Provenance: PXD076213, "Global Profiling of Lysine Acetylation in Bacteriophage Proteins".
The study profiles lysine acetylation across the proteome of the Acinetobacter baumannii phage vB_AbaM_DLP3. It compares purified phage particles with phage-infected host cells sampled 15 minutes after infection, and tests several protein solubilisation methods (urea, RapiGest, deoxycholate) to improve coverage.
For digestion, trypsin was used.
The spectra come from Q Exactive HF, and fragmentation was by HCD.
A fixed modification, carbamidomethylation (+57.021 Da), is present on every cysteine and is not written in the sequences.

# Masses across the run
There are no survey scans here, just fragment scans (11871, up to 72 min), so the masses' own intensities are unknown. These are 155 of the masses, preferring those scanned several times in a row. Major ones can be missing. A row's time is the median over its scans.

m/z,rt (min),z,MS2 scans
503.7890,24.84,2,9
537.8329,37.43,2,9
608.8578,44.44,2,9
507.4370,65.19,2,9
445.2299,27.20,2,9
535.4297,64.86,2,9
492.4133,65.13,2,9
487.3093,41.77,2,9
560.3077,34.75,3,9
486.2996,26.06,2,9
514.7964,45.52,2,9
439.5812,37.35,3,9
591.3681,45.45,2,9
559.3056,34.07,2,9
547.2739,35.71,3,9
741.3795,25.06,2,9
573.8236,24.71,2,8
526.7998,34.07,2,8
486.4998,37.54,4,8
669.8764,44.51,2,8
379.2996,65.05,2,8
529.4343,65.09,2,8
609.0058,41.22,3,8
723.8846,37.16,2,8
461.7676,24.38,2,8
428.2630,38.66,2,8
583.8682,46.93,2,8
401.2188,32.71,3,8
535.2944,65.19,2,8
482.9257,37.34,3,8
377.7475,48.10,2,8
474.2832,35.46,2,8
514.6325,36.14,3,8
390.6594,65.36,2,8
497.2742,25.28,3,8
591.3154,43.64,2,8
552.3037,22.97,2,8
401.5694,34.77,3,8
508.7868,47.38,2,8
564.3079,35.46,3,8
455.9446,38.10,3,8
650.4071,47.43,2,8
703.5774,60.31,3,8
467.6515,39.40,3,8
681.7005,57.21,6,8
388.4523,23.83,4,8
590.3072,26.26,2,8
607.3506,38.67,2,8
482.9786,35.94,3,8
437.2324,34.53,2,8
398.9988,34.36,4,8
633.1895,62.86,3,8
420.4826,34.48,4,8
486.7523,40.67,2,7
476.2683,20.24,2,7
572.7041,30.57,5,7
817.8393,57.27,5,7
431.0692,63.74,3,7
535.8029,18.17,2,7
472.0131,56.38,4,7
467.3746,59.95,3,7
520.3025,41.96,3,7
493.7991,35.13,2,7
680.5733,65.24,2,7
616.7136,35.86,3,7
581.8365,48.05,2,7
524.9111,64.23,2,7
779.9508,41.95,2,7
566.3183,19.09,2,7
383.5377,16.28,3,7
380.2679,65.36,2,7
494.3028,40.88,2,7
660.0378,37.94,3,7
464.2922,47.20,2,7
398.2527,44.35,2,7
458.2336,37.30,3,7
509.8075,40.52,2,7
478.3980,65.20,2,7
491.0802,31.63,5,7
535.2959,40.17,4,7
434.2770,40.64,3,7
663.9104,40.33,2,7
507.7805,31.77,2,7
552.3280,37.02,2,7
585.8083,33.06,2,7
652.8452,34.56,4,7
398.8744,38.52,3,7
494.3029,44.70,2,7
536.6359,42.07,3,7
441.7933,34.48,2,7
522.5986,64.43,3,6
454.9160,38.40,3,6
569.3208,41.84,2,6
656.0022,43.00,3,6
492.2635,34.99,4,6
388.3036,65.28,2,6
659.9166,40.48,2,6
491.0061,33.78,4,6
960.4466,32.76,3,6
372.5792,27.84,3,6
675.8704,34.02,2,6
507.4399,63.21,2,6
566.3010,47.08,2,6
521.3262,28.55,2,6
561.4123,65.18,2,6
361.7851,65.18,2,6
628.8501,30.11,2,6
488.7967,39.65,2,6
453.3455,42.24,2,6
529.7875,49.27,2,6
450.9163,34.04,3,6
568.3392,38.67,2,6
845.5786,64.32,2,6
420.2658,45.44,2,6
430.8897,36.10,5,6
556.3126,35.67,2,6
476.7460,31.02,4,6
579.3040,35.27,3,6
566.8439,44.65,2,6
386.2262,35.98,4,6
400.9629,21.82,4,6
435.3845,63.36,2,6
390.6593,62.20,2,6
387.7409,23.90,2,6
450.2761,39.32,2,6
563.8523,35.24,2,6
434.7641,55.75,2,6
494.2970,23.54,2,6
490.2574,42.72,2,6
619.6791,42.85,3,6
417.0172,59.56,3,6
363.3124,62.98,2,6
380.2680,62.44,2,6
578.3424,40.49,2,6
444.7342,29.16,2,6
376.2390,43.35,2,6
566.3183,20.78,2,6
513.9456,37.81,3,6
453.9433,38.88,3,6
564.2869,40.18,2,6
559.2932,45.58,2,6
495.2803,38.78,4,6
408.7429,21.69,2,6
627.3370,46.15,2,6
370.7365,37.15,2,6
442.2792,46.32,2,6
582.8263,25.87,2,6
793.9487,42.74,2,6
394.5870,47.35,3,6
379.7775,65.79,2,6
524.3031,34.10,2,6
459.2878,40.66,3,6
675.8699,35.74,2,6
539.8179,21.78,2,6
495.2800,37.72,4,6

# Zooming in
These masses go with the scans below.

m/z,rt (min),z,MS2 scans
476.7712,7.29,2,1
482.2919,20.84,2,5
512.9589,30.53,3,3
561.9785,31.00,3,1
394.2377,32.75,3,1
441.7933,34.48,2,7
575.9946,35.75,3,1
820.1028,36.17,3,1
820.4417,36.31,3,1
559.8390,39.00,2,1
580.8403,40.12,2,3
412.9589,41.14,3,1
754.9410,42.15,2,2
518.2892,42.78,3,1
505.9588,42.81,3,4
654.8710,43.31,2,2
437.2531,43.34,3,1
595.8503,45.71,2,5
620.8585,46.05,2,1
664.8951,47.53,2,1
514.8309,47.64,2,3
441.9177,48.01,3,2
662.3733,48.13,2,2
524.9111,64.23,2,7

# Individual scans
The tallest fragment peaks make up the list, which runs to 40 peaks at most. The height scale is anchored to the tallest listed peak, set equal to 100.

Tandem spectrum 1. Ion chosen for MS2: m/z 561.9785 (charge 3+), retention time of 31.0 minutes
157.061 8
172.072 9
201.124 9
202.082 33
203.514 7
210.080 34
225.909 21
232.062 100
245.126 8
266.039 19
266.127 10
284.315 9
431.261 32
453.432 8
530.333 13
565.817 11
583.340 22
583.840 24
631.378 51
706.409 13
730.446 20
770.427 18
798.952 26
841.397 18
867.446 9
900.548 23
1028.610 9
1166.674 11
Peak annotations: 431.261 = y4, 530.333 = y5 +V, 631.378 = y6 +T, 730.446 = y7 +V, 900.548 = y9 +GI, 1028.610 = y10 +Q, 583.340 = y11++ +H, 706.409 = y13++ +FV, 798.952 = y16++ +GGA, 202.082 = b3 +SGG, 841.397 = b9, 172.072 = int. GN, 201.124 = int. VT, 266.127 = int. HQ, 583.840 = y11++ M+1
Proposed peptides: {"SGGAFVHQGIVTVGNLK": "99%"}

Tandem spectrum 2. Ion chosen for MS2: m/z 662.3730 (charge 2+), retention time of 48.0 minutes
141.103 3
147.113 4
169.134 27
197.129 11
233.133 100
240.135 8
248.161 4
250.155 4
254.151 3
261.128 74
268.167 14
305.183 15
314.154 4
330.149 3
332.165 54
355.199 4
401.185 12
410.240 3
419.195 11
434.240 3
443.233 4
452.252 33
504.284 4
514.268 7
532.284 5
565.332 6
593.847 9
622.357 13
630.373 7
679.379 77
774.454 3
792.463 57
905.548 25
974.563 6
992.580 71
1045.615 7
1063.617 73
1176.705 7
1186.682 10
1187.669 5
Peak annotations: 147.113 = y1 +K, 248.161 = y2 +T, 305.183 = y3 +G, 452.252 = y4 +F, 565.332 = y5 +I, 622.357 = y6 +G, 679.379 = y7 +G, 792.463 = y8 +I, 905.548 = y9 +L, 992.580 = y10 +S, 1063.617 = y11 +A, 1176.705 = y12 +L, 261.128 = b2 +M[+15.9949]L, 332.165 = b3 +A, 419.195 = b4 +S, 532.284 = b5 +L, 434.240 = y4-H2O, 774.454 = y8-H2O, 974.563 = y10-H2O, 1045.615 = y11-H2O, 197.129 = b2-CH4SO, 268.167 = b3-CH4SO, 314.154 = b3-H2O, 355.199 = b4-CH4SO, 401.185 = b4-H2O, 514.268 = b5-H2O, 233.133 = a2, 504.284 = a5, 630.373 = parent-CH4SO++
Proposed peptides: {"M[+15.9949]LASLIGGIFGTK": "99%"}

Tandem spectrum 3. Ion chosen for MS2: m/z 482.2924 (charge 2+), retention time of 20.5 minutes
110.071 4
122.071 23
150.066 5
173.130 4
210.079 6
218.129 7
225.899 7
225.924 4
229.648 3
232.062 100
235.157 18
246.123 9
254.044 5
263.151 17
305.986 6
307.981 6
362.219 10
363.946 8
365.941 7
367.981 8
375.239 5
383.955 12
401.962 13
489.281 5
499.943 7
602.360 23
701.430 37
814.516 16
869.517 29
Peak annotations: no assignments
Proposed peptides: unassigned

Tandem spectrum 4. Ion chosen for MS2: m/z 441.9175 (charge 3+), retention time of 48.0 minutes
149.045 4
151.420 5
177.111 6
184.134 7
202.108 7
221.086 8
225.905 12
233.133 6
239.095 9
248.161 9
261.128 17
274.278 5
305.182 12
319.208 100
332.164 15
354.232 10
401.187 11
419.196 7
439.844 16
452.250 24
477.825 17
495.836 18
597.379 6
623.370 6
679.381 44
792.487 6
The same neutral mass as scan 2, in a different charge state and at about the same time. The peaks in common include that scan's b2, b3, b4, y2, y3, y4 and y7.
Peak annotations: 248.161 = y2 +TK, 305.182 = y3 +G, 452.250 = y4 +F, 679.381 = y7 +GGI, 261.128 = b2 +M[+15.9949]L, 332.164 = b3 +A, 419.196 = b4 +S, 401.187 = b4-H2O, 233.133 = a2
Proposed peptides: {"M[+15.9949]LASLIGGIFGTK": "99%"}

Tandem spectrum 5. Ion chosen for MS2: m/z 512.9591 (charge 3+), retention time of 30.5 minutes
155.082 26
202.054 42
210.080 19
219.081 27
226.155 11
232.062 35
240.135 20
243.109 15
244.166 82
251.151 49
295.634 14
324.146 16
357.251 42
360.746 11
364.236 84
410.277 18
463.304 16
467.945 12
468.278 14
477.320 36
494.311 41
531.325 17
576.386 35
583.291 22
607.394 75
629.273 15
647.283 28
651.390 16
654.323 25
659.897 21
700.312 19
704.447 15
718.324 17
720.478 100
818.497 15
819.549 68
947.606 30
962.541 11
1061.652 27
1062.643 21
Peak annotations: no assignments
Proposed peptides: unidentified

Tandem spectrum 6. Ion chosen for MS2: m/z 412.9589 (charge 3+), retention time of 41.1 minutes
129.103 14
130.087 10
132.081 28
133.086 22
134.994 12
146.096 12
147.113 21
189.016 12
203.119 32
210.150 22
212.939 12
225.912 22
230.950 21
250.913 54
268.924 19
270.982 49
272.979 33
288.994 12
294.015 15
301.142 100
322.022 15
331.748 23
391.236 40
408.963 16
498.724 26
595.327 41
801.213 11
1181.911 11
Peak annotations: no assignments
Proposed peptides: not identified

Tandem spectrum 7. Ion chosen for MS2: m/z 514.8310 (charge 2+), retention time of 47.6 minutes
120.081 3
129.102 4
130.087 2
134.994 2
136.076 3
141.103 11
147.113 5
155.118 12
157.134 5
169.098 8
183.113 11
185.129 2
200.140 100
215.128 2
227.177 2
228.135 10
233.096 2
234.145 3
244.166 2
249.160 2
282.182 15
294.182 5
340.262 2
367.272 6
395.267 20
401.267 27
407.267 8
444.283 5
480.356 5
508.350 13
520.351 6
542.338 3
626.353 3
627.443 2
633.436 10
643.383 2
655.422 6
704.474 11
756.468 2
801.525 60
Peak annotations: 147.113 = y1 +K, 294.182 = y2 +F, 407.267 = y3 +L, 520.351 = y4 +L, 633.436 = y5 +L, 704.474 = y6 +A, 801.525 = y7 +P, 401.267 = y7++, 228.135 = b2 +NI, 129.102 = y1-H2O, 130.087 = y1-NH3, 200.140 = a2, 141.103 = int. PA-CO, 157.134 = int. AL-CO, 169.098 = int. PA, 185.129 = int. AL, 227.177 = int. LL, 282.182 = int. IPA, 340.262 = int. LLL, 395.267 = int. IPAL, 508.350 = int. PALLL, 655.422 = int. PALLLF, 120.081 = imm(F)
Proposed peptides: {"NIPALLLFK": "99%"}

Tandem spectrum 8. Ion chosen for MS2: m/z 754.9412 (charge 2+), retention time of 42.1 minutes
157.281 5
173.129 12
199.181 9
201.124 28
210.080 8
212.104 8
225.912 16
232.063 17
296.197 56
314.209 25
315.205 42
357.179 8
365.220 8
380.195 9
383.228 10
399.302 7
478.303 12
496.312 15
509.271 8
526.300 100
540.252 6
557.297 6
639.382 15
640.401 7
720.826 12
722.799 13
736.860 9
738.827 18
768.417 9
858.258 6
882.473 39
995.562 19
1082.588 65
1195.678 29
Peak annotations: 315.205 = y3 +PAK, 526.300 = y5 +PN, 639.382 = y6 +I, 768.417 = y7 +E, 882.473 = y8 +N, 995.562 = y9 +I, 1082.588 = y10 +S, 1195.678 = y11 +L, 201.124 = b2 +LS, 314.209 = b3 +I, 509.271 = y5-NH3, 296.197 = b3-H2O, 496.312 = b5-H2O, 173.129 = a2, 212.104 = int. PN, 357.179 = int. INE, 380.195 = int. PNPA
Proposed peptides: {"LSILSINEIPNPAK": "99%"}

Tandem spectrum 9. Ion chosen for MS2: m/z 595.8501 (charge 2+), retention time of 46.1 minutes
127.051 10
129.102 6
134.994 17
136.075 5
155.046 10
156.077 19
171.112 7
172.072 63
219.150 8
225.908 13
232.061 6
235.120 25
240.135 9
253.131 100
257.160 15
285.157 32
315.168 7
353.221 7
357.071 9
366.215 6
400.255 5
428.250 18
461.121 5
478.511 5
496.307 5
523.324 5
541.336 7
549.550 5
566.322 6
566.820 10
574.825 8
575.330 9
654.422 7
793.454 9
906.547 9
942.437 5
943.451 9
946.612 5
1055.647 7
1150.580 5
Peak annotations: 156.077 = y1 +H, 253.131 = y2 +P, 366.215 = y3 +I, 793.454 = y7, 906.547 = y8 +L, 172.072 = b2 +GN, 285.157 = b3 +I, 235.120 = y2-H2O, 155.046 = b2-NH3, 257.160 = a3, 315.168 = int. SLN, 428.250 = int. NILS
Proposed peptides: {"GNILSLNLIPH": "99%"}

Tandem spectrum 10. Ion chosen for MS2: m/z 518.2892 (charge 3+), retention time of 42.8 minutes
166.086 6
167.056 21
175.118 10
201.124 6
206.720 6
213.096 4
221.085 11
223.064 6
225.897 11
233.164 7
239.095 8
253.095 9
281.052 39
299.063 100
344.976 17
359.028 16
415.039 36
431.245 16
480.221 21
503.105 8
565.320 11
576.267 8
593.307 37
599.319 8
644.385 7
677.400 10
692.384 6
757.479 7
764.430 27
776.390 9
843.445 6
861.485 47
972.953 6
Peak annotations: 175.118 = y1 +R, 677.400 = y5, 764.430 = y6 +S, 861.485 = y7 +P, 431.245 = y7++, 253.095 = b2 +HD, 480.221 = b5 +VAG, 593.307 = b6 +I, 692.384 = b7 +V
Proposed peptides: {"HDVAGIVPSFELLR": "99%"}

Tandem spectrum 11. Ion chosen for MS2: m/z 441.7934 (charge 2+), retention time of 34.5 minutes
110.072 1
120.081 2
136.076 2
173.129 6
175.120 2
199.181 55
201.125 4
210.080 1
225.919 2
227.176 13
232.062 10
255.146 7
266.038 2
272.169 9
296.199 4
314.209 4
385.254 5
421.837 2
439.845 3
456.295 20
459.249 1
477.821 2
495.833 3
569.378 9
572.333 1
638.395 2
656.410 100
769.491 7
Peak annotations: 175.120 = y1 +R, 272.169 = y2 +P, 385.254 = y3 +I, 456.295 = y4 +A, 569.378 = y5 +I, 656.410 = y6 +S, 769.491 = y7 +I, 227.176 = b2 +LI, 314.209 = b3 +S, 255.146 = y2-NH3, 638.395 = y6-H2O, 296.199 = b3-H2O, 199.181 = a2, 173.129 = int. IS-CO, 201.125 = int. IS
Proposed peptides: {"LISIAIPR": "99%"}

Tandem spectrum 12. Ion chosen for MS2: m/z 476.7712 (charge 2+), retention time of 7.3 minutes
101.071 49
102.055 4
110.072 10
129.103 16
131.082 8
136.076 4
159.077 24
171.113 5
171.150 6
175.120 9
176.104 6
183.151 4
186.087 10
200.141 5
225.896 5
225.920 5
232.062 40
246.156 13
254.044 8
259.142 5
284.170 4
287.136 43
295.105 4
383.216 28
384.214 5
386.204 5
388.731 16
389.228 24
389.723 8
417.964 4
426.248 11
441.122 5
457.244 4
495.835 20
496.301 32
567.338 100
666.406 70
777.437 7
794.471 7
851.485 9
Peak annotations: 175.120 = y1 +R, 246.156 = y2 +A, 383.216 = y3 +H, 496.301 = y4 +L, 851.485 = y7 +LNQ, 426.248 = y7++, 457.244 = b4, 101.071 = imm(Q), 110.072 = imm(H)
Proposed peptides: {"TLNQLHAR": "98%"}

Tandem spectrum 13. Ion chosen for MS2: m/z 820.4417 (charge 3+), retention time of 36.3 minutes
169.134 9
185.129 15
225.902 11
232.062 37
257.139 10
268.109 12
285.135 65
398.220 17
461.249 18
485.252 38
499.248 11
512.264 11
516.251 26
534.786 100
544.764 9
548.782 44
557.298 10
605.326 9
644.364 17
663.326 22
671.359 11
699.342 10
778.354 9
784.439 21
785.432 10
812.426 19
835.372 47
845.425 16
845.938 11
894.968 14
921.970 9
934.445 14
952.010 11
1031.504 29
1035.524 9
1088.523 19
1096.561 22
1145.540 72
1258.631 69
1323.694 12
Peak annotations: 644.364 = y6, 845.425 = y16++, 894.968 = y17++ +V, 185.129 = b2 +IA, 557.298 = b6
Proposed peptides: {"IAEGSVIVCTVTGNGLKDPDTAIK via the M+1 peak": "60%"}

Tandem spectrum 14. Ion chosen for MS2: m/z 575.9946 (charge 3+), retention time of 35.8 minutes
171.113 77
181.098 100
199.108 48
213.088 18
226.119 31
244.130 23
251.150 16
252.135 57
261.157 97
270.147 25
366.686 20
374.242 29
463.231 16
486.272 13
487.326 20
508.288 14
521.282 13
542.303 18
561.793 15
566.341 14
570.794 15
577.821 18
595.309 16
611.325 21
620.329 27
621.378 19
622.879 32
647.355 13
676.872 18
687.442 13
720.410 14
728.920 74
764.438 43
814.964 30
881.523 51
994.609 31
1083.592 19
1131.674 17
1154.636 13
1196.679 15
Peak annotations: 261.157 = y2 +NK, 374.242 = y3 +I, 487.326 = y4 +L, 687.442 = y6 +TV, 881.523 = y8 +GH, 994.609 = y9 +L, 1131.674 = y10 +H, 566.341 = y10++, 622.879 = y11++ +L, 728.920 = y13++ +PD, 764.438 = y14++ +A, 814.964 = y15++ +T, 199.108 = b2 +PT, 270.147 = b3 +A, 595.309 = b6 +PDL, 366.686 = b7++ +H, 570.794 = b11++, 620.329 = b12++ +V, 676.872 = b13++ +L, 244.130 = y2-NH3, 720.410 = y13-NH3++, 181.098 = b2-H2O, 252.135 = b3-H2O, 561.793 = b11-H2O++, 611.325 = b12-H2O++, 171.113 = a2, 213.088 = int. PD, 251.150 = int. LH, 463.231 = int. PDLH
Proposed peptides: {"PTAPDLHLGHTVLINK": "99%"}

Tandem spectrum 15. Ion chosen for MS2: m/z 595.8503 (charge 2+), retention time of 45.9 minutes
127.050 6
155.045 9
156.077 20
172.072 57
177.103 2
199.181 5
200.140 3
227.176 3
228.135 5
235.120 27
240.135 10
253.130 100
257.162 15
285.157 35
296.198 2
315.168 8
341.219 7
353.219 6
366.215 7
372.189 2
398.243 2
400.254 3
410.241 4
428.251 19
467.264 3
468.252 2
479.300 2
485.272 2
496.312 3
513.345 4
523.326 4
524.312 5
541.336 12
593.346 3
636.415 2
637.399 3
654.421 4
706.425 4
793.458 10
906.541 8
The same precursor as scan 9 and at about the same time. Shared peaks include that scan's b2, b3, y1, y2, y3, y7 and y8.
Peak annotations: 156.077 = y1 +H, 253.130 = y2 +P, 366.215 = y3 +I, 479.300 = y4 +L, 593.346 = y5 +N, 706.425 = y6 +L, 793.458 = y7 +S, 906.541 = y8 +L, 172.072 = b2 +GN, 285.157 = b3 +I, 398.243 = b4 +L, 485.272 = b5 +S, 235.120 = y2-H2O, 155.045 = b2-NH3, 467.264 = b5-H2O, 257.162 = a3, 199.181 = int. IL-CO, 200.140 = int. NI-CO, 227.176 = int. IL, 228.135 = int. NI, 315.168 = int. SLN, 341.219 = int. NIL, 428.251 = int. NILS
Proposed peptides: {"GNILSLNLIPH": "99%"}

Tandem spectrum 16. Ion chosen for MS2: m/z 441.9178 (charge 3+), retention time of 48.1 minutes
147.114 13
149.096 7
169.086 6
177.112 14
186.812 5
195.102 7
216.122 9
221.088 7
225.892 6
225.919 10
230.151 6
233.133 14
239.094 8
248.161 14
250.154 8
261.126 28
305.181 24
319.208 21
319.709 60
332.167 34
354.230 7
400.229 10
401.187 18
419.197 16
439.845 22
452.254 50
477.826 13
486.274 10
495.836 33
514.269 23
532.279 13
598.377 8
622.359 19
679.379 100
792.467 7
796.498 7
The same neutral mass as scan 2, in a different charge state and at about the same time. Shared peaks include that scan's b5, y1, y2, y3, y4, y6, y7 and y8.
Peak annotations: 147.114 = y1 +K, 248.161 = y2 +T, 305.181 = y3 +G, 452.254 = y4 +F, 622.359 = y6 +GI, 679.379 = y7 +G, 792.467 = y8 +I, 261.126 = b2 +M[+15.9949]L, 332.167 = b3 +A, 419.197 = b4 +S, 532.279 = b5 +L, 230.151 = y2-H2O, 401.187 = b4-H2O, 514.269 = b5-H2O, 233.133 = a2
Proposed peptides: {"M[+15.9949]LASLIGGIFGTK": "99%"}

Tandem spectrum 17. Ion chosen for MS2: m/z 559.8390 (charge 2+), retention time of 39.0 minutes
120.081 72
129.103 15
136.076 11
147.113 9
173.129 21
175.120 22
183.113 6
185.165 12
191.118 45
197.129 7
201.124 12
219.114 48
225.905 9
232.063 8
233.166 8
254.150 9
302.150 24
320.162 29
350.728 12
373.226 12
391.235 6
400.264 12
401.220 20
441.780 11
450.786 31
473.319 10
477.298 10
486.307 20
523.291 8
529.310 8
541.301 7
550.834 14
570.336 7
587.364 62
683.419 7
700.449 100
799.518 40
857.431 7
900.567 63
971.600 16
Peak annotations: 175.120 = y1 +R, 473.319 = y4 +GLK, 587.364 = y5 +N, 700.449 = y6 +I, 350.728 = y6++, 799.518 = y7 +V, 400.264 = y7++, 900.567 = y8 +T, 450.786 = y8++, 971.600 = y9 +A, 486.307 = y9++, 219.114 = b2 +FA, 320.162 = b3 +T, 570.336 = y5-NH3, 683.419 = y6-NH3, 441.780 = y8-H2O++, 477.298 = y9-H2O++, 302.150 = b3-H2O, 401.220 = b4-H2O, 191.118 = a2, 550.834 = parent-H2O++, 173.129 = int. TV-CO, 183.113 = int. TV-H2O, 201.124 = int. TV, 120.081 = imm(F)
Proposed peptides: {"FATVINGLKR": "99%"}

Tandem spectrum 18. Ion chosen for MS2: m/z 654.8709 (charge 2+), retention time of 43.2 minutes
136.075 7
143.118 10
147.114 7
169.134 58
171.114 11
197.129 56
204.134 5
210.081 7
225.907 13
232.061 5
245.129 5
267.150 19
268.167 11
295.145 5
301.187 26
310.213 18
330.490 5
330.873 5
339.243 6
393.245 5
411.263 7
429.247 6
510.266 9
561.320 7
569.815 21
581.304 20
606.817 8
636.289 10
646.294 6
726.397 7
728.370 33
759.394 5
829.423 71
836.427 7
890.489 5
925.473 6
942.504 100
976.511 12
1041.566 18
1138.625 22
Peak annotations: 510.266 = y4, 581.304 = y5 +A, 728.370 = y6 +F, 829.423 = y7 +T, 942.504 = y8 +L, 1041.566 = y9 +V, 1138.625 = y10 +P, 569.815 = y10++, 171.114 = b2 +VA, 268.167 = b3 +P, 245.129 = y2-NH3, 925.473 = y8-NH3, 143.118 = a2, 169.134 = int. PV-CO, 197.129 = int. PV, 310.213 = int. PVL, 411.263 = int. PVLT
Proposed peptides: {"VAPVLTFAFTSR": "99%"}

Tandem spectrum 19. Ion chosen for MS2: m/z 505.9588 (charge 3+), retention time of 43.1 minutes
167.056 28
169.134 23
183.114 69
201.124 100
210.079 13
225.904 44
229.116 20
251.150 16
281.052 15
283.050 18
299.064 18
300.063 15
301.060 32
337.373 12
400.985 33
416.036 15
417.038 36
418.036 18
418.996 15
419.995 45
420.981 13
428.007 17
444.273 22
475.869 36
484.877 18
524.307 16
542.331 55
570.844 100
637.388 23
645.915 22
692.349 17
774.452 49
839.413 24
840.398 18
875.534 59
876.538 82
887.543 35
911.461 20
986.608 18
Peak annotations: 524.307 = y4, 637.388 = y5 +I, 774.452 = y6 +H, 887.543 = y7 +L, 444.273 = y7++, 986.608 = y8 +V, 542.331 = y9++ +P, 570.844 = y10++ +G, 229.116 = b2 +EV, 201.124 = a2
Proposed peptides: {"EVFGPVLHIITYK": "99%"}

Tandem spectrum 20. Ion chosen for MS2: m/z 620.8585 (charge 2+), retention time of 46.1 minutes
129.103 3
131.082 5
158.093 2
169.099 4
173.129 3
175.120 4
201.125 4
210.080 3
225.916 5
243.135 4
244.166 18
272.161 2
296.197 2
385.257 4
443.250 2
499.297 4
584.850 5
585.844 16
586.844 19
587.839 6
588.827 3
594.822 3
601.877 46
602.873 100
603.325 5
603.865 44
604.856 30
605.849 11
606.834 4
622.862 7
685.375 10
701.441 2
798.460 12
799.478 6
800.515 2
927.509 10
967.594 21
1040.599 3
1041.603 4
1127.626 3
Peak annotations: 175.120 = y1 +R, 385.257 = y3 +PI, 499.297 = y4 +N, 685.375 = y5 +W, 798.460 = y6 +L, 927.509 = y7 +E, 1040.599 = y8 +I, 1127.626 = y9 +S, 201.125 = b2 +LS, 443.250 = b4 +IE, 158.093 = y1-NH3, 296.197 = b3-H2O, 173.129 = a2, 1041.603 = y8 M+1
Proposed peptides: {"LSIELWNPIR": "90%"}

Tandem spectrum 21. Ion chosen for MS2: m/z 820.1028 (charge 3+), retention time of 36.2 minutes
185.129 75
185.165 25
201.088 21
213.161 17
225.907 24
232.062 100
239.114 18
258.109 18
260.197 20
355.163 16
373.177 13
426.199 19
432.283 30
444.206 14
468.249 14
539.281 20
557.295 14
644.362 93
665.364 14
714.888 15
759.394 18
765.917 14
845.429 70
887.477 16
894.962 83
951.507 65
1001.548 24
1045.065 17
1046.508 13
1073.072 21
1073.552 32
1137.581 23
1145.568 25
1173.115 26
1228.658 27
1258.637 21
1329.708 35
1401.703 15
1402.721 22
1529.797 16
Peak annotations: 260.197 = y2 +IK, 432.283 = y4 +TA, 644.362 = y6 +PD, 759.394 = y7 +D, 887.477 = y8 +K, 1228.658 = y12, 1329.708 = y13 +T, 665.364 = y13++, 714.888 = y14++ +V, 1529.797 = y15 +T, 845.429 = y16++ +C, 894.962 = y17++ +V, 951.507 = y18++ +I, 1073.072 = y21++ +GSV, 1137.581 = y22++ +E, 1173.115 = y23++ +A, 185.129 = b2 +IA, 557.295 = b6, 1401.703 = b14, 539.281 = b6-H2O, 185.165 = int. VI-CO, 201.088 = int. AE, 213.161 = int. VI, 258.109 = int. AEG
Proposed peptides: {"IAEGSVIVCTVTGNGLKDPDTAIK": "99%"}

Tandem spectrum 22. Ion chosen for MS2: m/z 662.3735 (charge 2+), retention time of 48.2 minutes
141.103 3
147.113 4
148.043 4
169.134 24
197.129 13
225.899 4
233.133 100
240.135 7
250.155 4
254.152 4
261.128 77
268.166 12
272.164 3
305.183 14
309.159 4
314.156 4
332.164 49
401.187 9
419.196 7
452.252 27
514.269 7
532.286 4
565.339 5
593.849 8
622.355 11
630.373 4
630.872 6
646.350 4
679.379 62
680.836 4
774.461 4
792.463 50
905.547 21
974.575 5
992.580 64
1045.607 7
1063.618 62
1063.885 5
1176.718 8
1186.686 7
The same neutral mass as scan 16, at another charge and at about the same time. Recurring here: scan 16's b4, b5, y1, y3, y4, y6, y7 and y8.
Peak annotations: 147.113 = y1 +K, 305.183 = y3 +GT, 452.252 = y4 +F, 565.339 = y5 +I, 622.355 = y6 +G, 679.379 = y7 +G, 792.463 = y8 +I, 905.547 = y9 +L, 992.580 = y10 +S, 1063.618 = y11 +A, 261.128 = b2 +M[+15.9949]L, 332.164 = b3 +A, 419.196 = b4 +S, 532.286 = b5 +L, 974.575 = y10-H2O, 1045.607 = y11-H2O, 197.129 = b2-CH4SO, 268.166 = b3-CH4SO, 314.156 = b3-H2O, 401.187 = b4-H2O, 514.269 = b5-H2O, 233.133 = a2, 630.373 = parent-CH4SO++
Proposed peptides: {"M[+15.9949]LASLIGGIFGTK": "99%"}

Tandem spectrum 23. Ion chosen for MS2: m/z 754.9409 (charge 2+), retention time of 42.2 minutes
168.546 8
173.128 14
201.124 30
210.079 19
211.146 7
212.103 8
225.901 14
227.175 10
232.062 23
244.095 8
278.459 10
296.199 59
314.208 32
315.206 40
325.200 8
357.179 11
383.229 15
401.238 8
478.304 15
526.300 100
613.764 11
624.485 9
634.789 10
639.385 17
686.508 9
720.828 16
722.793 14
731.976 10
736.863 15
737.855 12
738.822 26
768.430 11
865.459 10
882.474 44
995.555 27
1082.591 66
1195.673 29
The same precursor as scan 8 and at about the same time. Shared peaks include scan 8's y3, y5, y6, y7, y8, y9, y10 and y11.
Peak annotations: 315.206 = y3 +PAK, 526.300 = y5 +PN, 639.385 = y6 +I, 768.430 = y7 +E, 882.474 = y8 +N, 995.555 = y9 +I, 1082.591 = y10 +S, 1195.673 = y11 +L, 201.124 = b2 +LS, 314.208 = b3 +I, 296.199 = b3-H2O, 173.128 = a2, 211.146 = int. IP, 212.103 = int. PN, 227.175 = int. IL, 244.095 = int. NE, 357.179 = int. INE, 401.238 = int. SILS
Proposed peptides: {"LSILSINEIPNPAK": "99%"}

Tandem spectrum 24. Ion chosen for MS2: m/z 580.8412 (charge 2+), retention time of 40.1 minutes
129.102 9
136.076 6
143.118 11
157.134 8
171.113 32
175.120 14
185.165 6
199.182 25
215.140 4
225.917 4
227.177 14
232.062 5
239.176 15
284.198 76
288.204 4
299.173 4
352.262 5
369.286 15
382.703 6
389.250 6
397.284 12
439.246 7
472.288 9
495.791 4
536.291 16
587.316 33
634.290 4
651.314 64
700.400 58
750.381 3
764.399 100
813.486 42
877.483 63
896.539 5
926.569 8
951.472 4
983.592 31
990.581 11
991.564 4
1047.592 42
Peak annotations: 175.120 = y1 +R, 288.204 = y2 +L, 389.250 = y3 +T, 536.291 = y4 +M[+15.9949], 651.314 = y5 +D, 764.399 = y6 +L, 382.703 = y6++, 877.483 = y7 +L, 439.246 = y7++, 495.791 = y8++ +L, 1047.592 = y9 +G, 171.113 = b2 +IG, 284.198 = b3 +L, 397.284 = b4 +L, 472.288 = y4-CH4SO, 587.316 = y5-CH4SO, 634.290 = y5-NH3, 700.400 = y6-CH4SO, 813.486 = y7-CH4SO, 926.569 = y8-CH4SO, 983.592 = y9-CH4SO, 143.118 = a2, 369.286 = a4, 199.182 = int. LL-CO, 215.140 = int. TL, 227.177 = int. LL
Proposed peptides: {"IGLLLDM[+15.9949]TLR": "99%"}

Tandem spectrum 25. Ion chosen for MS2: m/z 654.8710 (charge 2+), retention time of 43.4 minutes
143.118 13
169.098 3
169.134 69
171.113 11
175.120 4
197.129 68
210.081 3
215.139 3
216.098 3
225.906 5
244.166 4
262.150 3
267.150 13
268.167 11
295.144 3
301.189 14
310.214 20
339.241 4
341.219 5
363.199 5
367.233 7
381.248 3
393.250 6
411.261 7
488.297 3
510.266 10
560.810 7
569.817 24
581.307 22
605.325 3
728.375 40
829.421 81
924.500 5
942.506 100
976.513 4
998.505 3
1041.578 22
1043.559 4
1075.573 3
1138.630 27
Same precursor as scan 18 and at about the same time. Shared peaks include scan 18's y4, y5, y6, y7, y8, y9, y10 and y10++.
Peak annotations: 175.120 = y1 +R, 262.150 = y2 +S, 363.199 = y3 +T, 510.266 = y4 +F, 581.307 = y5 +A, 728.375 = y6 +F, 829.421 = y7 +T, 942.506 = y8 +L, 1041.578 = y9 +V, 1138.630 = y10 +P, 569.817 = y10++, 171.113 = b2 +VA, 268.167 = b3 +P, 367.233 = b4 +V, 924.500 = y8-H2O, 560.810 = y10-H2O++, 143.118 = a2, 339.241 = a4, 169.098 = int. AP, 169.134 = int. PV-CO, 197.129 = int. PV, 215.139 = int. LT, 310.214 = int. PVL, 381.248 = int. APVL, 411.261 = int. PVLT
Proposed peptides: {"VAPVLTFAFTSR": "99%"}

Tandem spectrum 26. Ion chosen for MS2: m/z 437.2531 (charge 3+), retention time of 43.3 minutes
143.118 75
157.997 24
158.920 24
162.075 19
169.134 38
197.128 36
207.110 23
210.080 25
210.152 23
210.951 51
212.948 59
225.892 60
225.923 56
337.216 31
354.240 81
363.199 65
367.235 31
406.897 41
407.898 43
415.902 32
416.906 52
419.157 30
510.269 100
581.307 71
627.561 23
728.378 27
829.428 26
Peak annotations: 363.199 = y3 +TSR, 510.269 = y4 +F, 581.307 = y5 +A, 728.378 = y6 +F, 829.428 = y7 +T, 367.235 = b4, 143.118 = a2
Proposed peptides: {"VAPVLTFAFTSR via the M+1 peak": "99%"}

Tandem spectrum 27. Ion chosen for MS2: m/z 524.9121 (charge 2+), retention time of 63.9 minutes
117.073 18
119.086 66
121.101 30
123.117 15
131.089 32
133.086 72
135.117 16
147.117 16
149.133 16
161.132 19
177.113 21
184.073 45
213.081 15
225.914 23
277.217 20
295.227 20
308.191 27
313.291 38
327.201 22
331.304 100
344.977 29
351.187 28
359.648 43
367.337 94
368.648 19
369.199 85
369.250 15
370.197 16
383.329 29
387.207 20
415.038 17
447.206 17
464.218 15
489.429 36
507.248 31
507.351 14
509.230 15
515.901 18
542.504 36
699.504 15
Peak annotations: no assignments
Proposed peptides: no confident match

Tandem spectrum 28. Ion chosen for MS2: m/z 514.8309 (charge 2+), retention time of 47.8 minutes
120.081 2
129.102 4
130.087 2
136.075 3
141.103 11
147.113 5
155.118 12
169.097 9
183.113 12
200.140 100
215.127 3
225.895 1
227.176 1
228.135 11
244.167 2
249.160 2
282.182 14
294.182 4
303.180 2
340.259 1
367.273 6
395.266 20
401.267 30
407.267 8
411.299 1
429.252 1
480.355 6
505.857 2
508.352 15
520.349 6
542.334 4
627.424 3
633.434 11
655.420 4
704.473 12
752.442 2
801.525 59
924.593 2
Same precursor as scan 7 and at about the same time. Recurring here: that scan's y1, y2, y3, y4, y5, y6, y7 and y7++.
Peak annotations: 147.113 = y1 +K, 294.182 = y2 +F, 407.267 = y3 +L, 520.349 = y4 +L, 633.434 = y5 +L, 704.473 = y6 +A, 801.525 = y7 +P, 401.267 = y7++, 228.135 = b2 +NI, 129.102 = y1-H2O, 130.087 = y1-NH3, 200.140 = a2, 141.103 = int. PA-CO, 169.097 = int. PA, 227.176 = int. LL, 282.182 = int. IPA, 340.259 = int. LLL, 395.266 = int. IPAL, 411.299 = int. ALLL, 508.352 = int. PALLL, 655.420 = int. PALLLF, 120.081 = imm(F)
Proposed peptides: {"NIPALLLFK": "99%"}

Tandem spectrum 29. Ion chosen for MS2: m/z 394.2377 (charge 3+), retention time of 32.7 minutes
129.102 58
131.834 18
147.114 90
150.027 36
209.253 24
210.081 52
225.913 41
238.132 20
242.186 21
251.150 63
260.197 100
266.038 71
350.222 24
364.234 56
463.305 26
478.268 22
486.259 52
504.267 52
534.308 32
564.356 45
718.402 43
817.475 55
Peak annotations: 147.114 = y1 +K, 260.197 = y2 +L, 504.267 = y4 +ED, 718.402 = y6 +TL, 817.475 = y7 +V, 534.308 = y9++ +LH, 364.234 = b3 +LLH, 463.305 = b4 +V, 564.356 = b5 +T, 129.102 = y1-H2O, 242.186 = y2-H2O, 486.259 = y4-H2O, 251.150 = int. LH, 350.222 = int. LHV
Proposed peptides: {"LLHVTLEDLK": "99%"}

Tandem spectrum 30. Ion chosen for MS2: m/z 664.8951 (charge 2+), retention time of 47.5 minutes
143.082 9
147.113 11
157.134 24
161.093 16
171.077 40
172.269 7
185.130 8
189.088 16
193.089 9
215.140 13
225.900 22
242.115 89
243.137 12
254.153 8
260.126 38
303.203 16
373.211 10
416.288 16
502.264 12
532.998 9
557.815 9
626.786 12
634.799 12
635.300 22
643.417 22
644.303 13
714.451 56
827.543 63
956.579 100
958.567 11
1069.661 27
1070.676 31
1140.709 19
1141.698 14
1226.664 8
Peak annotations: 147.113 = y1 +K, 303.203 = y3 +GV, 416.288 = y4 +L, 643.417 = y6 +NI, 714.451 = y7 +A, 827.543 = y8 +L, 956.579 = y9 +E, 1069.661 = y10 +L, 1140.709 = y11 +A, 189.088 = b2 +TS, 260.126 = b3 +A, 373.211 = b4 +L, 171.077 = b2-H2O, 242.115 = b3-H2O, 161.093 = a2, 157.134 = int. AL-CO, 185.130 = int. AL, 215.140 = int. LE-CO, 243.137 = int. LE
Proposed peptides: {"TSALELANILGVK": "99%"}

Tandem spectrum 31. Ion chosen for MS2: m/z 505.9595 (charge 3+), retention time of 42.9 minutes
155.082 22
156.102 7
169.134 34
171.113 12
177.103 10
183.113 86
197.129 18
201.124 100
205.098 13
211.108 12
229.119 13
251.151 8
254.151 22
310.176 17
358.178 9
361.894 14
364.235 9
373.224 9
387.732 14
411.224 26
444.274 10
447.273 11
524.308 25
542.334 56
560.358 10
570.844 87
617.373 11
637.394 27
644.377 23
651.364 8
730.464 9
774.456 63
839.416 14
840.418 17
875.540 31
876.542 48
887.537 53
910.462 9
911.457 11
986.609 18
The same precursor as scan 19 and at about the same time. The peaks in common include scan 19's y4, y5, y6, y7, y7++, y8, y9++ and y10++.
Peak annotations: 310.176 = y2 +YK, 411.224 = y3 +T, 524.308 = y4 +I, 637.394 = y5 +I, 774.456 = y6 +H, 387.732 = y6++, 887.537 = y7 +L, 444.274 = y7++, 986.609 = y8 +V, 542.334 = y9++ +P, 570.844 = y10++ +G, 644.377 = y11++ +F, 229.119 = b2 +EV, 211.108 = b2-H2O, 358.178 = b3-H2O, 201.124 = a2, 155.082 = int. GP, 169.134 = int. PV-CO, 177.103 = int. FG-CO, 197.129 = int. PV, 205.098 = int. FG, 251.151 = int. LH, 254.151 = int. GPV, 364.235 = int. LHI, 447.273 = int. PVLH, 560.358 = int. PVLHI
Proposed peptides: {"EVFGPVLHIITYK": "99%"}

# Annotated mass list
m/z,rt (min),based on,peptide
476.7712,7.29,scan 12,TLNQLHAR
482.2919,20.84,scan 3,unlabelled
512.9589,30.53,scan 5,unlabelled
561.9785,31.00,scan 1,SGGAFVHQGIVTVGNLK
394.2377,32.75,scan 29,LLHVTLEDLK
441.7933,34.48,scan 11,LISIAIPR
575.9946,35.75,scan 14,PTAPDLHLGHTVLINK
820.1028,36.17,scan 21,IAEGSVIVCTVTGNGLKDPDTAIK
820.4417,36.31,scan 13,IAEGSVIVCTVTGNGLKDPDTAIK via the M+1 peak (uncertain)
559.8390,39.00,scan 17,FATVINGLKR
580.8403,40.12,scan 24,IGLLLDM[+15.9949]TLR
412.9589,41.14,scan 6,unlabelled
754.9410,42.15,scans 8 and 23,LSILSINEIPNPAK
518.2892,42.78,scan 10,HDVAGIVPSFELLR
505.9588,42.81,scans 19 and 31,EVFGPVLHIITYK
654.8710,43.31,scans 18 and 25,VAPVLTFAFTSR
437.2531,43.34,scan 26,VAPVLTFAFTSR via the M+1 peak
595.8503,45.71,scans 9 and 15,GNILSLNLIPH
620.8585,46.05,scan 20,LSIELWNPIR
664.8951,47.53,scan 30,TSALELANILGVK
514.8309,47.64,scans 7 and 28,NIPALLLFK
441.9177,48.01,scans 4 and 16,M[+15.9949]LASLIGGIFGTK
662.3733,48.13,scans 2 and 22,M[+15.9949]LASLIGGIFGTK
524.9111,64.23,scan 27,unlabelled